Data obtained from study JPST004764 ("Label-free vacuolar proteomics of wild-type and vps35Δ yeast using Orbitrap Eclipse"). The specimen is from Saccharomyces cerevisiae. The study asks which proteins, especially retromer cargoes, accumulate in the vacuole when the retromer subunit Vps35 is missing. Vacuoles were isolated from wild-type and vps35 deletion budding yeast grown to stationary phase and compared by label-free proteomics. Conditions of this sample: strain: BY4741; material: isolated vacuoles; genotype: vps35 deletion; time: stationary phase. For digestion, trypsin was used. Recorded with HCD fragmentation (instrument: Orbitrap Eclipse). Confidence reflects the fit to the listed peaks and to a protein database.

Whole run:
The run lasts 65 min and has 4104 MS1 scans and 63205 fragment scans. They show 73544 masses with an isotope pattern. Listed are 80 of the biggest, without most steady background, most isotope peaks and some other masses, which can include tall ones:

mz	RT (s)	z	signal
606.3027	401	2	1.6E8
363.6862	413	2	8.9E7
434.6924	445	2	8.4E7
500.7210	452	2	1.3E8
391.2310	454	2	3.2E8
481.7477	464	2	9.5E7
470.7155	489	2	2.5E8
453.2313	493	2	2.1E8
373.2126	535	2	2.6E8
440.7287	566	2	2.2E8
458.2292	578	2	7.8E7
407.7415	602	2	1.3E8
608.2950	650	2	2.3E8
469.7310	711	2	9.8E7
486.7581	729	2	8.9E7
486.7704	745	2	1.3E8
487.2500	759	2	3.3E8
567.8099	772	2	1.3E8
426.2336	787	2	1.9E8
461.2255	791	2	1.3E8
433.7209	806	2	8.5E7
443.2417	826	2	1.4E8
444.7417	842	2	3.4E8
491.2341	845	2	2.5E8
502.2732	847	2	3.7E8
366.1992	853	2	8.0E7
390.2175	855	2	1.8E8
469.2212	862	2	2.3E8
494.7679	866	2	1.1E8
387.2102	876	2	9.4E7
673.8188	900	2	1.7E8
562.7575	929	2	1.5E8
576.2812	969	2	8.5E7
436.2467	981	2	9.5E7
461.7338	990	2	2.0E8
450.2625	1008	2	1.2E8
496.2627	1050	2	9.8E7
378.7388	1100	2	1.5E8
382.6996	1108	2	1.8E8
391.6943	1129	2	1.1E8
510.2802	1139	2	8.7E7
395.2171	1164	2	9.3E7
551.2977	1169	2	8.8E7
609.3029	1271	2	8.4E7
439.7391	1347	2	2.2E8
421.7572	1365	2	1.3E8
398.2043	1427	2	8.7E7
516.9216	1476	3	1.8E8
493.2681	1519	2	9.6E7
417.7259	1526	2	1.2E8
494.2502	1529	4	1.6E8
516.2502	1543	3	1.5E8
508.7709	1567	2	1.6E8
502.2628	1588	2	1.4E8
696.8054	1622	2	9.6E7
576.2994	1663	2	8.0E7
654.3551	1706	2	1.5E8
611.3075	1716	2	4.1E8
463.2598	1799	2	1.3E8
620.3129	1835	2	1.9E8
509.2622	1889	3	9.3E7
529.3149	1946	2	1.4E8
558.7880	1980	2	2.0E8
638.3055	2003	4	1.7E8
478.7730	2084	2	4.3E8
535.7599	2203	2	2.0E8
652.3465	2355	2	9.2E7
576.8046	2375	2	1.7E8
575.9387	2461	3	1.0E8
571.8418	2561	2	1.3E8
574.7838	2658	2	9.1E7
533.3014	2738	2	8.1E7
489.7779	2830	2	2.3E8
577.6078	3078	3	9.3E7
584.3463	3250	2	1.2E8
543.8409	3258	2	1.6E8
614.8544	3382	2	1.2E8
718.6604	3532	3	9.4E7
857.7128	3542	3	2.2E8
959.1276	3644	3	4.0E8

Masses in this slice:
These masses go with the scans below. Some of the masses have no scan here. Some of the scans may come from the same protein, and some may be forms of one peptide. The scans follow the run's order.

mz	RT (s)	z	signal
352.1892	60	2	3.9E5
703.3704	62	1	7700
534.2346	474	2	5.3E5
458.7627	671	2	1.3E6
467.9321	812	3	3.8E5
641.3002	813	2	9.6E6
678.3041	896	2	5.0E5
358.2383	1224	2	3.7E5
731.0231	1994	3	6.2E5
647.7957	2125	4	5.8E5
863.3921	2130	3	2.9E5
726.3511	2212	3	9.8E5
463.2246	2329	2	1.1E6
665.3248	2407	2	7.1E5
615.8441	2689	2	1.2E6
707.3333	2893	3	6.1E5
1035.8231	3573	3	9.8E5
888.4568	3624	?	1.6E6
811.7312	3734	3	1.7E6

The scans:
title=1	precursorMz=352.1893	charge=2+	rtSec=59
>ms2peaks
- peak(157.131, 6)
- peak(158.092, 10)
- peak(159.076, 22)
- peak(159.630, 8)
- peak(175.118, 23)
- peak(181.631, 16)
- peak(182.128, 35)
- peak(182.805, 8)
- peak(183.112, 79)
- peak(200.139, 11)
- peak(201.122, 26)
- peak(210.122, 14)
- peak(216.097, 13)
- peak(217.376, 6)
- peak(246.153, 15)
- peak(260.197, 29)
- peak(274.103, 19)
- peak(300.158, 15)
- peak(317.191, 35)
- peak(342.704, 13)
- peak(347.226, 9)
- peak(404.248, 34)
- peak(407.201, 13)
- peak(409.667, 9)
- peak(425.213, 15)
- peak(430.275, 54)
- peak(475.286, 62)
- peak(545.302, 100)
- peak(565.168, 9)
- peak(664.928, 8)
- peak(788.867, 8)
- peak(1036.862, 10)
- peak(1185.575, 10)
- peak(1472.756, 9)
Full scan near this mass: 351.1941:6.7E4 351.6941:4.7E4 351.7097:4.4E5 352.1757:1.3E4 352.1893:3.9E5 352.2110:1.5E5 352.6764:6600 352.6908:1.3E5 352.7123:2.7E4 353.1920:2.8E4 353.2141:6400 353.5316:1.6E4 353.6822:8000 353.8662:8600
Peptide: SADLAAR
Est. probability: 99%
Ions assigned: 545.302 [y5], 430.275 [y4], 317.191 [y3], 175.118 [y1], 159.076 [b2], 274.103 [b3], 300.158 [y6-17^2], 246.153 [y2], 158.092 [y1-17]

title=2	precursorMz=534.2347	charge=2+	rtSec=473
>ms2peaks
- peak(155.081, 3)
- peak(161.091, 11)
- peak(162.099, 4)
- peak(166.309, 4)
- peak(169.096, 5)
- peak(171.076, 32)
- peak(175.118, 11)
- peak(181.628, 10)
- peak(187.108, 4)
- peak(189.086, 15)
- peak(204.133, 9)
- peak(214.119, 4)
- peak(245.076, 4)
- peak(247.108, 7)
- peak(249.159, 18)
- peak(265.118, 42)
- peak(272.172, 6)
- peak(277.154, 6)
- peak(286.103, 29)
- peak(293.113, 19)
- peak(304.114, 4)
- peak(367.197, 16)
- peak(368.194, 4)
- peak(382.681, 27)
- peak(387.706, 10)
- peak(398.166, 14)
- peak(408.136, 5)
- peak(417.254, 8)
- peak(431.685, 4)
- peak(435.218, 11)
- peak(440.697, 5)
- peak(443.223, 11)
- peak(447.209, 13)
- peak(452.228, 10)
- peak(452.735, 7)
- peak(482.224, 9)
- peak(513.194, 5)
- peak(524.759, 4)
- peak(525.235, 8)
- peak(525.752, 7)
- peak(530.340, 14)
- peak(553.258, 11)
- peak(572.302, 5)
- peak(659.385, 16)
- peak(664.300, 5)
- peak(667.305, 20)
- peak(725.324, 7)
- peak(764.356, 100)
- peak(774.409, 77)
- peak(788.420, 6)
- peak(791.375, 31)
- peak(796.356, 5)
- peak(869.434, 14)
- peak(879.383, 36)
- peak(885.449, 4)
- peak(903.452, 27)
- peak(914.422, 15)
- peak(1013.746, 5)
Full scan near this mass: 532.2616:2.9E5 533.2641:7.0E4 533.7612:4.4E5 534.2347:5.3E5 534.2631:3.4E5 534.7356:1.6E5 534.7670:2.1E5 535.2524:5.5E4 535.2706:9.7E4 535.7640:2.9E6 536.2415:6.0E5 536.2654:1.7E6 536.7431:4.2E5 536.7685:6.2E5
Peptide: STDPNADYGK
Est. probability: 99%
Ions assigned: 764.356 [y7], 879.383 [y8], 171.076 [b2-18], 286.103 [b3-18], 382.681 [y7^2], 667.305 [y6], 367.197 [y3], 189.086 [b2], 398.166 [int DPNA], 161.091 [a2], 553.258 [y5], 204.133 [y2], 482.224 [y4], 525.235 [precursor-18^2], 187.108 [y2-17], 431.685 [y8-17^2], 304.114 [b3]

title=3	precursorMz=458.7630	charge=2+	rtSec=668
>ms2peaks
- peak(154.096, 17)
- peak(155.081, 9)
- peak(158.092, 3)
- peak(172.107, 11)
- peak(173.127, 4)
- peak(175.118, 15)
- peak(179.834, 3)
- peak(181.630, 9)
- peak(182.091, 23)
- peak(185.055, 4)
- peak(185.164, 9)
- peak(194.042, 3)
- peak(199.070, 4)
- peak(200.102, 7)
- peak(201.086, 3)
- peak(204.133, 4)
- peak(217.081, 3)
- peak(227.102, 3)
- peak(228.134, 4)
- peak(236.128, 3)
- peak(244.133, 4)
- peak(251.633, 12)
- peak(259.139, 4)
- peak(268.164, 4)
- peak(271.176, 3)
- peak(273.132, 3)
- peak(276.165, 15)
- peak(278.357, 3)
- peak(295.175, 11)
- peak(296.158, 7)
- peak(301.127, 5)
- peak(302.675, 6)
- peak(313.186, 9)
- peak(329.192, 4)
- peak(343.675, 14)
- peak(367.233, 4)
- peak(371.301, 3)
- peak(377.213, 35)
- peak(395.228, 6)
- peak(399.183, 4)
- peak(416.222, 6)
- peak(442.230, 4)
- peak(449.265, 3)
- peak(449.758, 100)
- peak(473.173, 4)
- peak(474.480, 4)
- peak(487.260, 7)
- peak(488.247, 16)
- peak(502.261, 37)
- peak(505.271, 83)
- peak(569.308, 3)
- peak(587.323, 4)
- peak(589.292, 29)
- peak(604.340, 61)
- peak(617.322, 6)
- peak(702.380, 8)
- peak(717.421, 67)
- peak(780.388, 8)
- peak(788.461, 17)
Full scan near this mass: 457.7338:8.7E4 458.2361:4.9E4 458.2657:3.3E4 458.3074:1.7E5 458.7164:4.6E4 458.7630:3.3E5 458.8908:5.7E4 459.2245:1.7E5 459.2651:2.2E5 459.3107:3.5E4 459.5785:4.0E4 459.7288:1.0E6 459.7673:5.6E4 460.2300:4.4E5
Peptide: QALVQTTR
Est. probability: 99%
Ions assigned: 449.758 [precursor-18^2], 505.271 [y4], 717.421 [y6], 604.340 [y5], 377.213 [y3], 182.091 [b2-18], 788.461 [y7], 488.247 [y4-17], 175.118 [y1], 276.165 [y2], 172.107 [a2], 295.175 [b3-18], 313.186 [b3], 296.158 [b3-17], 487.260 [y4-18], 200.102 [b2], 302.675 [y5^2], 395.228 [b4-17], 259.139 [y2-17], 244.133 [y4-18^2], 228.134 [int VQ], 158.092 [y1-17]

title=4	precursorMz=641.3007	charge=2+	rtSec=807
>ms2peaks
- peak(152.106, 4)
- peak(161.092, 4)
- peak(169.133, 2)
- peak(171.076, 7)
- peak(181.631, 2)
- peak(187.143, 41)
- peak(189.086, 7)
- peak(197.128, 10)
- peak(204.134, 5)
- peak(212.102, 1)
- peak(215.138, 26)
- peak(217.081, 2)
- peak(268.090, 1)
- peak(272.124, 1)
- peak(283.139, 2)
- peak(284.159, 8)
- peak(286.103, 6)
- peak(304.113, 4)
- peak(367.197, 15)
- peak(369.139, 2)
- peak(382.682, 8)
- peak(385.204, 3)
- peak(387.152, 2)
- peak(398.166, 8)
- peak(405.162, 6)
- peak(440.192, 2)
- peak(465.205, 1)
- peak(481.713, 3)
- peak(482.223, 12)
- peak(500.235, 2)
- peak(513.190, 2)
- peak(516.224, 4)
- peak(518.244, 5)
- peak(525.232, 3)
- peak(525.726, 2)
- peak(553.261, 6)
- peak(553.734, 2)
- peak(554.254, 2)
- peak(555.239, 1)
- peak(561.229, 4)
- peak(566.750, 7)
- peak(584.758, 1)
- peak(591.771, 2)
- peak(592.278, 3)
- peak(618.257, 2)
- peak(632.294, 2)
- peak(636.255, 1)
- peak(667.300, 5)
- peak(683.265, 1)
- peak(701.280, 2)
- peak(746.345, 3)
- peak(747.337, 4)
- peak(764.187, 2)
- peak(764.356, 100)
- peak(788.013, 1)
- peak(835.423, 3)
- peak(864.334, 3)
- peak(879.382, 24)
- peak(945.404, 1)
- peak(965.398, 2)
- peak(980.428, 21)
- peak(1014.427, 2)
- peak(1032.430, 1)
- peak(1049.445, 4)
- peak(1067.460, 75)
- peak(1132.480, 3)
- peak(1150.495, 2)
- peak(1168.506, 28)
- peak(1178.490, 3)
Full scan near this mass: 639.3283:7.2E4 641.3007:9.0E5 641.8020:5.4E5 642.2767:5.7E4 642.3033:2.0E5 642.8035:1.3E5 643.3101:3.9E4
Compared with scan 2, this peptide measures about 214.13 Da heavier. Recurring here: scan 2's y2, y3, y4, y5, y6, y7, y7^2 and y8. Shifted by that mass: that scan's b3 to 518.244 (b5 here).
Peptide: ITSTDPNADYGK
Est. probability: 99%
Ions assigned: 764.356 [y7], 1067.460 [y10], 187.143 [a2], 1168.506 [y11], 215.138 [b2], 879.382 [y8], 980.428 [y9], 367.197 [y3], 482.223 [y4], 197.128 [b2-18], 398.166 [int DPNA], 382.682 [y7^2], 284.159 [b3-18], 189.086 [int TS], 171.076 [int TS-18], 286.103 [int STD-18], 405.162 [int TSTD], 553.261 [y5], 204.134 [y2], 518.244 [b5], 667.300 [y6], 561.229 [int PNADY], 1049.445 [y10-18], 161.092 [int TS-28], 304.113 [int STD], 746.345 [y7-18], 525.232 [y10-18^2], 481.713 [y9-18^2], 385.204 [b4-18], 500.235 [b5-18], 440.192 [y8^2], 1150.495 [y11-18], 525.726 [y10-17^2], 283.139 [int PNA], 217.081 [int TD], 632.294 [precursor-18^2], 584.758 [y11^2], 212.102 [int PN]

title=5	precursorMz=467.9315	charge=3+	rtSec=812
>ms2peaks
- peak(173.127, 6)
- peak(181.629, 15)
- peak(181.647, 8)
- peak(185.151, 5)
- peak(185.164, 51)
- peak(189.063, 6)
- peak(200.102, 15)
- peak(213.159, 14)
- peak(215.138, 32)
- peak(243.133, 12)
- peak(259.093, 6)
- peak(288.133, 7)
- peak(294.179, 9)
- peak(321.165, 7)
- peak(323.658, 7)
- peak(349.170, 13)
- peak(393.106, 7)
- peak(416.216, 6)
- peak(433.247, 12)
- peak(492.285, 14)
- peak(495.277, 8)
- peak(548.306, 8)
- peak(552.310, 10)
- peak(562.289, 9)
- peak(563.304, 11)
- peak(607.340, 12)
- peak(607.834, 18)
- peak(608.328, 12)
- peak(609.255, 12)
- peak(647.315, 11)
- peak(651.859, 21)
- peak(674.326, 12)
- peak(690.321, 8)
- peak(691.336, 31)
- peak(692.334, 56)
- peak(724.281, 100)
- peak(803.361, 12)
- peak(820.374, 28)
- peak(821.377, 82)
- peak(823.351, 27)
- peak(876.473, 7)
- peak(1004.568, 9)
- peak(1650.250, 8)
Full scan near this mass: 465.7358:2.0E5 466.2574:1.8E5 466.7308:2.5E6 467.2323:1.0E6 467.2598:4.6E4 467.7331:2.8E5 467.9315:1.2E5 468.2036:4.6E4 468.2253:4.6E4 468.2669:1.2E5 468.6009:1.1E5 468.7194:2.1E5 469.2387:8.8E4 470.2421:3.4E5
Peptide: VAQVQK[Carbamidomethyl]QAPTFK
Est. probability: 35%
Ions assigned: 651.859 [y11^2], 607.834 [y10-17^2], 492.285 [y4], 607.340 [y10-18^2], 552.310 [y9^2], 294.179 [y2], 495.277 [b9-18^2]

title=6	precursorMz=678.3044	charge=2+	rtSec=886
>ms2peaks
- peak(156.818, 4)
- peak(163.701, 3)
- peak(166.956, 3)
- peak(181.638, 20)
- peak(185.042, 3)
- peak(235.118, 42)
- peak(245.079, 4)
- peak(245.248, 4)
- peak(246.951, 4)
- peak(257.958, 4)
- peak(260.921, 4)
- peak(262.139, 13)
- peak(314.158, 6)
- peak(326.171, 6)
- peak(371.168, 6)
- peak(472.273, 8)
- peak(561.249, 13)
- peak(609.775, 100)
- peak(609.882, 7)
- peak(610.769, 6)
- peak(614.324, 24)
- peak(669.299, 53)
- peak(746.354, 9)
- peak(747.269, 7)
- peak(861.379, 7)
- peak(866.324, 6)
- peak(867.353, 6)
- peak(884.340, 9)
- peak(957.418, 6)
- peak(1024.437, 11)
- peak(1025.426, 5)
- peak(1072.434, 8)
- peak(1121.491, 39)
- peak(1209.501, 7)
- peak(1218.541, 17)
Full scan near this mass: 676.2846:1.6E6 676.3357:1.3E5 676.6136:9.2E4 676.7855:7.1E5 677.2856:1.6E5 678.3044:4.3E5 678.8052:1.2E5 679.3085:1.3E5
Peptide: HPPYDNC[Carbamidomethyl]PLDK
Est. probability: 99%
Ions assigned: 609.775 [y10^2], 669.299 [precursor-18^2], 235.118 [b2], 1121.491 [y9], 1218.541 [y10], 561.249 [y9^2], 262.139 [y2], 1024.437 [y8], 746.354 [y6], 884.340 [b7], 472.273 [y4], 1209.501 [b10], 861.379 [y7], 326.171 [int PLD], 314.158 [b3-18], 866.324 [b7-18]

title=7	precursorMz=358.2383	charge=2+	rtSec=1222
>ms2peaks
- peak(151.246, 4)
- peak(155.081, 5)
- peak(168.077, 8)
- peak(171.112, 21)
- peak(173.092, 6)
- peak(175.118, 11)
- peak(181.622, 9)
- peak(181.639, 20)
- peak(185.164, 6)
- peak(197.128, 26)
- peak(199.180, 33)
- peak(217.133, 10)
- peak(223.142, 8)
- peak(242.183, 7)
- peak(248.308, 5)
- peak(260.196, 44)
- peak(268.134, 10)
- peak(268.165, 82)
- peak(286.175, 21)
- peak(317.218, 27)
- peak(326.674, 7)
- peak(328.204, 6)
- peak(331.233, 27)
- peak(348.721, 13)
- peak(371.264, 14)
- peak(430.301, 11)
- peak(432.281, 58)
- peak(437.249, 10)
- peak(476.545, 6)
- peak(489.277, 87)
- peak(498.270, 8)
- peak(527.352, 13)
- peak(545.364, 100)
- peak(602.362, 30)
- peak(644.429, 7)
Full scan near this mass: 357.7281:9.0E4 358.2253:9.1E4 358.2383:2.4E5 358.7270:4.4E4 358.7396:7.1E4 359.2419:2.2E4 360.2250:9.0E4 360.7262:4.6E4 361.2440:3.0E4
Peptide: AVLTALK
Est. probability: 98%
Ions assigned: 545.364 [y5], 268.165 [int LTA-18], 432.281 [y4], 260.196 [y2], 331.233 [y3], 286.175 [int LTA], 171.112 [b2], 527.352 [y5-18], 644.429 [y6], 242.183 [y2-18]

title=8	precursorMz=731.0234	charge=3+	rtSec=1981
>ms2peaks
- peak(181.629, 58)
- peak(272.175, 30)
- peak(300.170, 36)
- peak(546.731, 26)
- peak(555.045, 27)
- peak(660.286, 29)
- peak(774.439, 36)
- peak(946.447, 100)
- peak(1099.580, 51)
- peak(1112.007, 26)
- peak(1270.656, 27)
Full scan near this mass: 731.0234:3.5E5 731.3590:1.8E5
Peptide: LWC[Carbamidomethyl]TQHHEPEVALDQSLK
Est. probability: 60%
Ions assigned: 946.447 [y16^2], 1099.580 [y10], 300.170 [b2], 774.439 [y7], 272.175 [a2], 546.731 [b8^2]

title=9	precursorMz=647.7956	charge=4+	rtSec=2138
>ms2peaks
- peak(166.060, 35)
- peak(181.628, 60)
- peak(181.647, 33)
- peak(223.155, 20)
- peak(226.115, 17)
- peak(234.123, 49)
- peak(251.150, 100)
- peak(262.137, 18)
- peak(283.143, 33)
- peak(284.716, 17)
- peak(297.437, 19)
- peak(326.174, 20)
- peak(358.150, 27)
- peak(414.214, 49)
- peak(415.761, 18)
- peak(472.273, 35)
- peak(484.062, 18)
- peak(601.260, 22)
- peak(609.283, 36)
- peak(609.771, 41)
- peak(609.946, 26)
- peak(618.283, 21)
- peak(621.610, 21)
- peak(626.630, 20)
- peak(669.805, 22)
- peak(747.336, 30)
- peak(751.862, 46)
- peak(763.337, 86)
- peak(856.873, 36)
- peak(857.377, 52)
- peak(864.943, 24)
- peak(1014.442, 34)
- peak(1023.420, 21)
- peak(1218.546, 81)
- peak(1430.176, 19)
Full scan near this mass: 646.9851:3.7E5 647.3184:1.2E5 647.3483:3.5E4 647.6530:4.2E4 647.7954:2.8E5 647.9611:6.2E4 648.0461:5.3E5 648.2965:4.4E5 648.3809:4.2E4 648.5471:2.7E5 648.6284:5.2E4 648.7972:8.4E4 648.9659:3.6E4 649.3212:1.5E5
Against scan 6, this peptide measures about 1232.56 Da heavier. Shared peaks include scan 6's y2, y4, y10 and y10^2.
Peptide: IHYFSDIGYHHPPYDNC[Carbamidomethyl]PLDK
Est. probability: 90%
Ions assigned: 251.150 [b2], 763.337 [b6], 1218.546 [y10], 857.377 [y14^2 M+1], 414.214 [b3], 609.771 [y10^2], 856.873 [y14^2], 609.283 [y15^3], 472.273 [y4], 1014.442 [y17^2], 358.150 [int GYH], 601.260 [y10-17^2], 223.155 [a2], 262.137 [y2]

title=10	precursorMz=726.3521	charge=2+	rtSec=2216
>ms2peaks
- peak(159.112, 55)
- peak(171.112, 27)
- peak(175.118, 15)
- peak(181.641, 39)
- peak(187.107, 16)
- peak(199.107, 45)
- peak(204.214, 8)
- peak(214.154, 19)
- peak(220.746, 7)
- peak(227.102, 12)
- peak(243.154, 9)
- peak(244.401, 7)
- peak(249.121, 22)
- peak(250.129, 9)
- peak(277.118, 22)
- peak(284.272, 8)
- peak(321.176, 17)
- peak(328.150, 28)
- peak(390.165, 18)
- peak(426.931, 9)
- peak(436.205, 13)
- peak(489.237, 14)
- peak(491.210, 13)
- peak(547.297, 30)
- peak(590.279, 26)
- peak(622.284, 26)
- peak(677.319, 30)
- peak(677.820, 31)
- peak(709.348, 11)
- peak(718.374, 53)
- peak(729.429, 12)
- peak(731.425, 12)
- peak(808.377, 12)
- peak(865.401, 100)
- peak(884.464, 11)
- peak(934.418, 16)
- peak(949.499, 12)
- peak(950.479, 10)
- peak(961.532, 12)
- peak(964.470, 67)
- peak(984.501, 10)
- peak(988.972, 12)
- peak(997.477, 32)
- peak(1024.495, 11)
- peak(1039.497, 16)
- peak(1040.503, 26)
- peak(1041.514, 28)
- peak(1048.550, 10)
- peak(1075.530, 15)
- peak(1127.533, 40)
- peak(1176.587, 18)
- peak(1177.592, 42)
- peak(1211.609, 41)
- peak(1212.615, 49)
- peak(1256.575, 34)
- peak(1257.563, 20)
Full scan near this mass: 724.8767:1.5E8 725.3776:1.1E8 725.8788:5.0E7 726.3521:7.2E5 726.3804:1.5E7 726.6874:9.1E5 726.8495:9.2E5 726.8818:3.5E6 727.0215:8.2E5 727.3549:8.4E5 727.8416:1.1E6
Peptide: none found

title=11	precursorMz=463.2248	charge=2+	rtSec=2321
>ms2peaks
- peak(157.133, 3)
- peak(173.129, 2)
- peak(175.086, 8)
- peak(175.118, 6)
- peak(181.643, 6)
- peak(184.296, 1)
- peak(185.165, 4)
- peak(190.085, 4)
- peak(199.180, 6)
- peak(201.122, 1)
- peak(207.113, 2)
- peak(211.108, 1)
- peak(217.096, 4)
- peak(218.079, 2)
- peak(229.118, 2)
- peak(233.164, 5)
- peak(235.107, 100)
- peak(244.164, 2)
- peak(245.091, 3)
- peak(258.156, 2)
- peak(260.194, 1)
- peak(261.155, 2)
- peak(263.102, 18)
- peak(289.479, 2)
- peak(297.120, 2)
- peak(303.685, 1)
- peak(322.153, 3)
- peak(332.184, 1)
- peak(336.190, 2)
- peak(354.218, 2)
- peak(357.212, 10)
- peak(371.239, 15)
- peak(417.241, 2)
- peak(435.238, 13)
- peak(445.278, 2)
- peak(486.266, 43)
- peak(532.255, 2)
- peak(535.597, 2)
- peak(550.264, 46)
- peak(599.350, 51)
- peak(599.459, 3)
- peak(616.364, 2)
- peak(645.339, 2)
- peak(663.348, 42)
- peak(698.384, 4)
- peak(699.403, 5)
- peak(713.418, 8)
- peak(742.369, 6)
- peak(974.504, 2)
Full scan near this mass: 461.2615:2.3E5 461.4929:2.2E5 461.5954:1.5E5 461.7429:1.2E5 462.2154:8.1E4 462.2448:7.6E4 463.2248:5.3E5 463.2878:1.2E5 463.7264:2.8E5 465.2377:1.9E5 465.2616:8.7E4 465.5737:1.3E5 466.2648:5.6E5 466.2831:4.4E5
Peptide: DFIDLM[Oxidation]R
Est. probability: 99%
Ions assigned: 235.107 [a2], 599.350 [y5-64], 550.264 [y4], 486.266 [y4-64], 663.348 [y5], 263.102 [b2], 371.239 [y3-64], 435.238 [y3], 175.118 [y1], 322.153 [y2], 245.091 [b2-18], 532.255 [y4-18], 645.339 [y5-18], 229.118 [int ID], 258.156 [y2-64], 201.122 [int ID-28]

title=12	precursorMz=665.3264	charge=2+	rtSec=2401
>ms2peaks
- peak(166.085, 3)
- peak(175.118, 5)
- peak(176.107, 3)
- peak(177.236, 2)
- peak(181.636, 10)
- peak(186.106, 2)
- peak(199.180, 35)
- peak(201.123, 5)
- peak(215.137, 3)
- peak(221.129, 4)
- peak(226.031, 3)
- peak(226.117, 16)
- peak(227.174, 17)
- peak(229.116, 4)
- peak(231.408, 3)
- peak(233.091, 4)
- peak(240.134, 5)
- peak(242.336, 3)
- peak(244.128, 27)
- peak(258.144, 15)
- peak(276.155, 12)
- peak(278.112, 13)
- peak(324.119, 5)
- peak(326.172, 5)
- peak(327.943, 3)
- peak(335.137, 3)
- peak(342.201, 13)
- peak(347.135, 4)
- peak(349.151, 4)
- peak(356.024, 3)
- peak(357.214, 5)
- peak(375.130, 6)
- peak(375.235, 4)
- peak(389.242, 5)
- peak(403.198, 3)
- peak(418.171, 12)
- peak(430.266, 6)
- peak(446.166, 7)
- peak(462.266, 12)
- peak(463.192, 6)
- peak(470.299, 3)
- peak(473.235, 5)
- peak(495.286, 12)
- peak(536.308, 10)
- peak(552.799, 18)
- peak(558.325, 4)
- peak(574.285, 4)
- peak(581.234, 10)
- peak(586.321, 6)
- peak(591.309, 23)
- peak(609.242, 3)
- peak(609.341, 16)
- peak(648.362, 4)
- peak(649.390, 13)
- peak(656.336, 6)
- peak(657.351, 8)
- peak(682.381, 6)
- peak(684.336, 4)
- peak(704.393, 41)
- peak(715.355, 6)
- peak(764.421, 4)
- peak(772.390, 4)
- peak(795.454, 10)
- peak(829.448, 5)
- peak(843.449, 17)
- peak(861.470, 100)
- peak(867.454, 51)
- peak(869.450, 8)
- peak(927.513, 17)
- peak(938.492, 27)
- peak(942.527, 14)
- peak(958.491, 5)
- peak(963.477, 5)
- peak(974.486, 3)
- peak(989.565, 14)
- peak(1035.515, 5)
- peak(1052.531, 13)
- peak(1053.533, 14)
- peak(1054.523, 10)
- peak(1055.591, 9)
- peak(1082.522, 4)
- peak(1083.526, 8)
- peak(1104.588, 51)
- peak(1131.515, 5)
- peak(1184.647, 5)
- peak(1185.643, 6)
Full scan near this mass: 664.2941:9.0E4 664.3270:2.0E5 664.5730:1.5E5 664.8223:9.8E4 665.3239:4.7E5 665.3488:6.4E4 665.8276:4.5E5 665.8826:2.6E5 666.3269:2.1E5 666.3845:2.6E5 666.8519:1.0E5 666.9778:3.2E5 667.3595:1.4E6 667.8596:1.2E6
Peptide: GGYNAYLESLSR
Est. probability: 99%
Ions assigned: 867.454 [y7], 704.393 [y6], 938.492 [y8], 591.309 [y5], 1053.533 [y9 M+1], 278.112 [b3], 1052.531 [y9], 462.266 [y4], 446.166 [b5-17], 375.130 [b4-17], 463.192 [b5], 1035.515 [y9-17], 175.118 [y1], 349.151 [int YNA], 574.285 [y5-17], 375.235 [y3], 335.137 [int GYN]
Probable co-eluting peptide: LLDKPDIFLEK [z=2] - 227.174 [b2], 276.155 [y2], 342.201 [b3], 470.299 [b4], 536.308 [y4], 649.390 [y5], 764.421 [y6], 795.454 [b7], 861.470 [y7], 942.527 [b8], 989.565 [y8], 1104.588 [y9], 1184.647 [b10]

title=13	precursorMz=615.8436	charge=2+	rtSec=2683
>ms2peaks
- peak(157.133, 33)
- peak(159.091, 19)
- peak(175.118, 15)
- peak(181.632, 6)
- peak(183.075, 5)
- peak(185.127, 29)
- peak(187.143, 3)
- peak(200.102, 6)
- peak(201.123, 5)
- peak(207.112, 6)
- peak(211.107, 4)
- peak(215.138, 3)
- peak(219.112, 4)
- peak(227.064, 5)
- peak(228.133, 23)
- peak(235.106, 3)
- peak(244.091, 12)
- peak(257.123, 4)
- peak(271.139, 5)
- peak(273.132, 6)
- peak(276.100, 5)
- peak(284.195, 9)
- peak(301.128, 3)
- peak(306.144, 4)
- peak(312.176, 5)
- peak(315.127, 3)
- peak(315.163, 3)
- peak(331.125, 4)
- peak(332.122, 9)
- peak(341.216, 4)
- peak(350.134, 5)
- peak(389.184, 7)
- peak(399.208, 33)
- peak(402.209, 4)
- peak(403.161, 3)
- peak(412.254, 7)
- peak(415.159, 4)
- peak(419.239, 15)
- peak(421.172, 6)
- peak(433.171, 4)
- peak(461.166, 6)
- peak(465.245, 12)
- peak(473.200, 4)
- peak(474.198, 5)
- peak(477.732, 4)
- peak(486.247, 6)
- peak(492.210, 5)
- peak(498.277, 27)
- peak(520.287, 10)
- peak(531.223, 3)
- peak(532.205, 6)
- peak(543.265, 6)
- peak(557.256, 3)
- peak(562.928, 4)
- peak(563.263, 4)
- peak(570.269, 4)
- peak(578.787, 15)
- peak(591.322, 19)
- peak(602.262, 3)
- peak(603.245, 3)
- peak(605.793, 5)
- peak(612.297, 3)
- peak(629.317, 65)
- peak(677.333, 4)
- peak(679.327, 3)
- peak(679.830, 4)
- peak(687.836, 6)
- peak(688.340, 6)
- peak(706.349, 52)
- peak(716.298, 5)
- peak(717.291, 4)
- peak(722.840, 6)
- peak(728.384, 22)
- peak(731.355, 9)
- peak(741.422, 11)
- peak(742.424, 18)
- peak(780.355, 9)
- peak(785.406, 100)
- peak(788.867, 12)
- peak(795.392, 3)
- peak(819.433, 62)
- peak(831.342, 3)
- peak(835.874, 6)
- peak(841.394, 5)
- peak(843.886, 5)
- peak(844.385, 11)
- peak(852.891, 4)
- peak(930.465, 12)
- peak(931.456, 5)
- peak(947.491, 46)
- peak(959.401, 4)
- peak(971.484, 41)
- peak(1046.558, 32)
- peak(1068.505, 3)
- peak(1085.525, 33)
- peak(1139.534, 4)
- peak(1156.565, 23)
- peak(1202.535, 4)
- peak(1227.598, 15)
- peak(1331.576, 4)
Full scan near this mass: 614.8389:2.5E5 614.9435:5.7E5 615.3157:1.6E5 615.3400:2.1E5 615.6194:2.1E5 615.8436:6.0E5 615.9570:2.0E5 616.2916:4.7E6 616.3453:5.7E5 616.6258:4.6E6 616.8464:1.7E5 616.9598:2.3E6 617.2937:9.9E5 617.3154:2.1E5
Peptide: AIVQIDATPFR
Est. probability: 99%
Ions assigned: 819.433 [y7], 706.349 [y6], 947.491 [y8], 157.133 [a2], 1046.558 [y9], 185.127 [b2], 591.322 [y5], 175.118 [y1], 419.239 [y3], 930.465 [y8-17], 465.245 [y8-18^2], 520.287 [y4], 284.195 [b3], 412.254 [b4], 688.340 [y6-18], 341.216 [int IVQ], 402.209 [y3-17]

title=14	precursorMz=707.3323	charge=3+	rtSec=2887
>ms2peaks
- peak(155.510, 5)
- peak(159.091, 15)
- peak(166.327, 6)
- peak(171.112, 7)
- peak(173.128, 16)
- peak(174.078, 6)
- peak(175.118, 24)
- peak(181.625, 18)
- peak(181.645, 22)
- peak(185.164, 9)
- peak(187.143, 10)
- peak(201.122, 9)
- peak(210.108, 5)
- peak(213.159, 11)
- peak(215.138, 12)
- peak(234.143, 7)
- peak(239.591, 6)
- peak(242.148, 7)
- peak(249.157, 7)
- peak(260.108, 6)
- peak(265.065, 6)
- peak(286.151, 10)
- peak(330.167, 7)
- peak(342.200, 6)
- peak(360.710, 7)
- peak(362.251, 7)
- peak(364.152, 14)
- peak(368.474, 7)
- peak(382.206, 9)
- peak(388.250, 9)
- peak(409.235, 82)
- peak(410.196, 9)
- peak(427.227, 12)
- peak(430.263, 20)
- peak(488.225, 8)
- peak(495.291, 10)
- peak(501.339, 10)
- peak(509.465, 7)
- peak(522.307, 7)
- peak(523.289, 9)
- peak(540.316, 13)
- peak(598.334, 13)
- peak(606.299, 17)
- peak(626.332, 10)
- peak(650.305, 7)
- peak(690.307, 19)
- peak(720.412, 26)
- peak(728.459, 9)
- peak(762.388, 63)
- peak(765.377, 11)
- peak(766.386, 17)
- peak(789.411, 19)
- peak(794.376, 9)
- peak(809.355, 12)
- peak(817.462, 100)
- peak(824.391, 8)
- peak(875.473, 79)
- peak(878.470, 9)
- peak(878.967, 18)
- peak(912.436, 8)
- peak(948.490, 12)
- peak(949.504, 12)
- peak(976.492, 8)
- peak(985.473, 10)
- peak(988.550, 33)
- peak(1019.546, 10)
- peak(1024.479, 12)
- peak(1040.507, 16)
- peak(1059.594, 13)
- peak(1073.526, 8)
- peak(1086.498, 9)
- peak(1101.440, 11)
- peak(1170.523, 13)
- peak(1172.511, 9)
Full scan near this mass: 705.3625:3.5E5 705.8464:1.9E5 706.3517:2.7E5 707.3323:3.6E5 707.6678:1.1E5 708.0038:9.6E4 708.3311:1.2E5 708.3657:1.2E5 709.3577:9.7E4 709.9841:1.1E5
Peptide: ASQDMYLYEAMPPTLPHR
Est. probability: 90%
Ions assigned: 817.462 [y7], 409.235 [y3], 720.412 [y6], 175.118 [y1], 948.490 [y8], 809.355 [b7], 1101.440 [b9], 1019.546 [y9], 1172.511 [b10], 522.307 [y4], 360.710 [y6^2]

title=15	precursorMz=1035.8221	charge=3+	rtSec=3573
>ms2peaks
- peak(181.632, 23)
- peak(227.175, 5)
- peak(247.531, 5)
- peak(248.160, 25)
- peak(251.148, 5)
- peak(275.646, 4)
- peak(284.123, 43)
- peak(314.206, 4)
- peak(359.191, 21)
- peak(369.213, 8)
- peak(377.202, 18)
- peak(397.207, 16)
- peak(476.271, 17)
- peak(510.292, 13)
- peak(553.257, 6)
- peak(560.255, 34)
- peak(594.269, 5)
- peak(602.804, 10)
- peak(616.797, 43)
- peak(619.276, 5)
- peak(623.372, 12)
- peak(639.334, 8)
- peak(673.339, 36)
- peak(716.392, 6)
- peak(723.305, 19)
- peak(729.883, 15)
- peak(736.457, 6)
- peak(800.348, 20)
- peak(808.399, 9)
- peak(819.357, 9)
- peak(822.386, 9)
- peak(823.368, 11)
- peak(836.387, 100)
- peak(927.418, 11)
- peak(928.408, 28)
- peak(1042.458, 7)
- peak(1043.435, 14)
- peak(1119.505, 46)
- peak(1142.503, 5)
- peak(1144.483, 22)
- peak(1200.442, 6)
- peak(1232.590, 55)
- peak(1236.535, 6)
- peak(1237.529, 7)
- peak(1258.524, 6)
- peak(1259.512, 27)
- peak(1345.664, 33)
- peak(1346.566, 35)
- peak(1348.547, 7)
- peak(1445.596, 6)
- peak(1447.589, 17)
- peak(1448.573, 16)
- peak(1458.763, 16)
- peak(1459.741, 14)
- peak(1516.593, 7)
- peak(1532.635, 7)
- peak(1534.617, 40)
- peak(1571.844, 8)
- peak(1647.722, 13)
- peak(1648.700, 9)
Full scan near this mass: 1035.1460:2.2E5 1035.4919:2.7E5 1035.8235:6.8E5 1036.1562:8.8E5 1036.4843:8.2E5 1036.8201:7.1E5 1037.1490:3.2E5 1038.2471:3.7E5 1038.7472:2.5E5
Peptide: none found
Part of the spectrum fits: IHNNDEIPADIILLSTSDTDGAC[Carbamidomethyl]YVETK [z=3] - 248.160 [y2], 251.148 [b2], 377.202 [y3], 476.271 [y4], 639.334 [y5], 723.305 [b6], 836.387 [b7], 927.418 [y8], 1119.505 [b10], 1232.590 [b11], 1258.524 [y11], 1458.763 [b13], 1571.844 [b14]

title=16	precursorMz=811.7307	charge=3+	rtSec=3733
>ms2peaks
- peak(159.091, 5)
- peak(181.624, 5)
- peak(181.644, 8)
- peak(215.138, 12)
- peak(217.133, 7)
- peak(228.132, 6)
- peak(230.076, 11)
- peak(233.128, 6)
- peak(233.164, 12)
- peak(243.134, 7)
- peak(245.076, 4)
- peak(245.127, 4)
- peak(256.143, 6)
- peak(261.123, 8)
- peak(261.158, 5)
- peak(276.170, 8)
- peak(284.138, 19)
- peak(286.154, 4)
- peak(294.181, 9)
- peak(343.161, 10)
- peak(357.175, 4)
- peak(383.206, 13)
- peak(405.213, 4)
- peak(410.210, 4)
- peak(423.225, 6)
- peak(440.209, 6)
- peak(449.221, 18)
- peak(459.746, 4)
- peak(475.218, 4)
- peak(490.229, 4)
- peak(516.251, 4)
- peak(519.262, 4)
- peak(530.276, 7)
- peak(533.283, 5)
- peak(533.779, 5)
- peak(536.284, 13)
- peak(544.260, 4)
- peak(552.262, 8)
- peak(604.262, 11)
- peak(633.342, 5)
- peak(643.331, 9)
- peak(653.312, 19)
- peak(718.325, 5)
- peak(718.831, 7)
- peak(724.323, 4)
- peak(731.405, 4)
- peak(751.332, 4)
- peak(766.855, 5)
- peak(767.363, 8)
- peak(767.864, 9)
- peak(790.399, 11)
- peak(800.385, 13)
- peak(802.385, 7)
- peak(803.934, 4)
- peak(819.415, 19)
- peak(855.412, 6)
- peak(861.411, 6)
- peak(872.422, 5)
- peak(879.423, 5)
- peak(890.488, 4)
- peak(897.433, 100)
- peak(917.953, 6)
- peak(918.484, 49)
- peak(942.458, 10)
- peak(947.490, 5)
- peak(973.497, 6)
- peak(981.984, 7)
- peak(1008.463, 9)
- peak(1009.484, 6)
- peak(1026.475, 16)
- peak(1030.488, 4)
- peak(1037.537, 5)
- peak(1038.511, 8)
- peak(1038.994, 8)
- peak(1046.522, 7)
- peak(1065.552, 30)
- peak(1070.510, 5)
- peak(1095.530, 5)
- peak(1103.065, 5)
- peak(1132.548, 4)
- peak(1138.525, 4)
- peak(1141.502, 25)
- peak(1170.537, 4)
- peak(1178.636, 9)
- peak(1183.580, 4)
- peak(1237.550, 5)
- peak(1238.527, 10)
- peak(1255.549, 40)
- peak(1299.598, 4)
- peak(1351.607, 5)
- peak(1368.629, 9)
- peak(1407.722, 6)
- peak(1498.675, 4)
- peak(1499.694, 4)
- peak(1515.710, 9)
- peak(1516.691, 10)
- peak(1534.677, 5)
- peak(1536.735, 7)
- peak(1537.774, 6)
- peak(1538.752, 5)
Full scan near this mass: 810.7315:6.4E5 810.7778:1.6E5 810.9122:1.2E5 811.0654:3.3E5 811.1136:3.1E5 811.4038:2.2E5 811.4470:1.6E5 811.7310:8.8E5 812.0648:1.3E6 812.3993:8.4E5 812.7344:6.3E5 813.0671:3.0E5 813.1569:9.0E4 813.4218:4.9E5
Peptide: KFPYPWVFLNDEPFTEEFK
Est. probability: 99%
Ions assigned: 897.433 [y7], 918.484 [b7], 1255.549 [y10], 1065.552 [b8], 1141.502 [y9], 284.138 [int PW], 819.415 [b6], 653.312 [y5], 449.221 [y7^2], 1026.475 [y8], 536.284 [b4], 800.385 [y6], 383.206 [int PWV], 233.164 [int FL-28], 604.262 [int PFTEE], 230.076 [int ND], 1238.527 [y10-17], 343.161 [int LND], 1515.710 [y12], 1178.636 [b9], 1368.629 [y11], 1008.463 [y8-18], 294.181 [y2], 276.170 [b2], 552.262 [y4], 261.123 [int PY], 802.385 [b6-17], 530.276 [int PWVF], 217.133 [int FP-28], 1536.735 [b12], 256.143 [int PW-28], 228.132 [int LN], 423.225 [y3], 233.128 [int PY-28], 440.209 [y7-18^2], 1407.722 [b11], 633.342 [b5], 1070.510 [b17^2], 1237.550 [y10-18], 1351.607 [y11-17], 261.158 [int FL], 159.091 [imm. W], 533.283 [b8^2], 879.423 [y7-18], 245.076 [int DE], 459.746 [b7^2], 890.488 [a7], 519.262 [b4-17], 245.127 [int FP], 490.229 [int FLND], 405.213 [y3-18], 410.210 [b6^2], 286.154 [int WV], 751.332 [int PFTEEF], 475.218 [int EPFT], 1498.675 [y12-17]

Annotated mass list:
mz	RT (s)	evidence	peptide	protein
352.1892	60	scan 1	SADLAAR	CIT1
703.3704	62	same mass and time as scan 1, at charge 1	SADLAAR	CIT1
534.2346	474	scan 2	STDPNADYGK	CIT1
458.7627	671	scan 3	QALVQTTR	PEX14
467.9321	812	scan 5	VAQVQK[Carbamidomethyl]QAPTFK (only a guess)	TSA1, if the peptide is right
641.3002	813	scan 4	ITSTDPNADYGK	CIT1
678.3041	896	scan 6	HPPYDNC[Carbamidomethyl]PLDK	KRE2
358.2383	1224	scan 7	AVLTALK	GCY1
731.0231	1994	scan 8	LWC[Carbamidomethyl]TQHHEPEVALDQSLK (uncertain)	GCY1, if the peptide is right
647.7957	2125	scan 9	IHYFSDIGYHHPPYDNC[Carbamidomethyl]PLDK	KRE2
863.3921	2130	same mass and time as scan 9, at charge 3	IHYFSDIGYHHPPYDNC[Carbamidomethyl]PLDK	KRE2
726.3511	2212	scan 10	not assigned	-
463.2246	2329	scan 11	DFIDLM[Oxidation]R	CIT1
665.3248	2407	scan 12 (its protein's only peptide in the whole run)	GGYNAYLESLSR	GYP8 (rests on one peptide)
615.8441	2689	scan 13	AIVQIDATPFR	RPS8A
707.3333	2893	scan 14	ASQDMYLYEAMPPTLPHR	PEX14
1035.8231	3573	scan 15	not assigned	-
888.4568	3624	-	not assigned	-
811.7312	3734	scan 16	KFPYPWVFLNDEPFTEEFK	KRE2

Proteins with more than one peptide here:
- Scans 1, 2, 4 and 11: 4 peptides of Citrate synthase, mitochondrial (CIT1, P00890). These scans cover residues 150-156, 238-249 and 261-267 of its 479 residues.
- Scans 3 and 14: 2 peptides of Peroxisomal membrane protein PEX14 (PEX14, P53112). These scans cover residues 75-92 and 179-186 of its 341 residues.
- Scans 6, 9 and 16: 3 peptides of Glycolipid 2-alpha-mannosyltransferase (KRE2, P27809). These scans cover residues 151-169 and 378-398 of its 442 residues.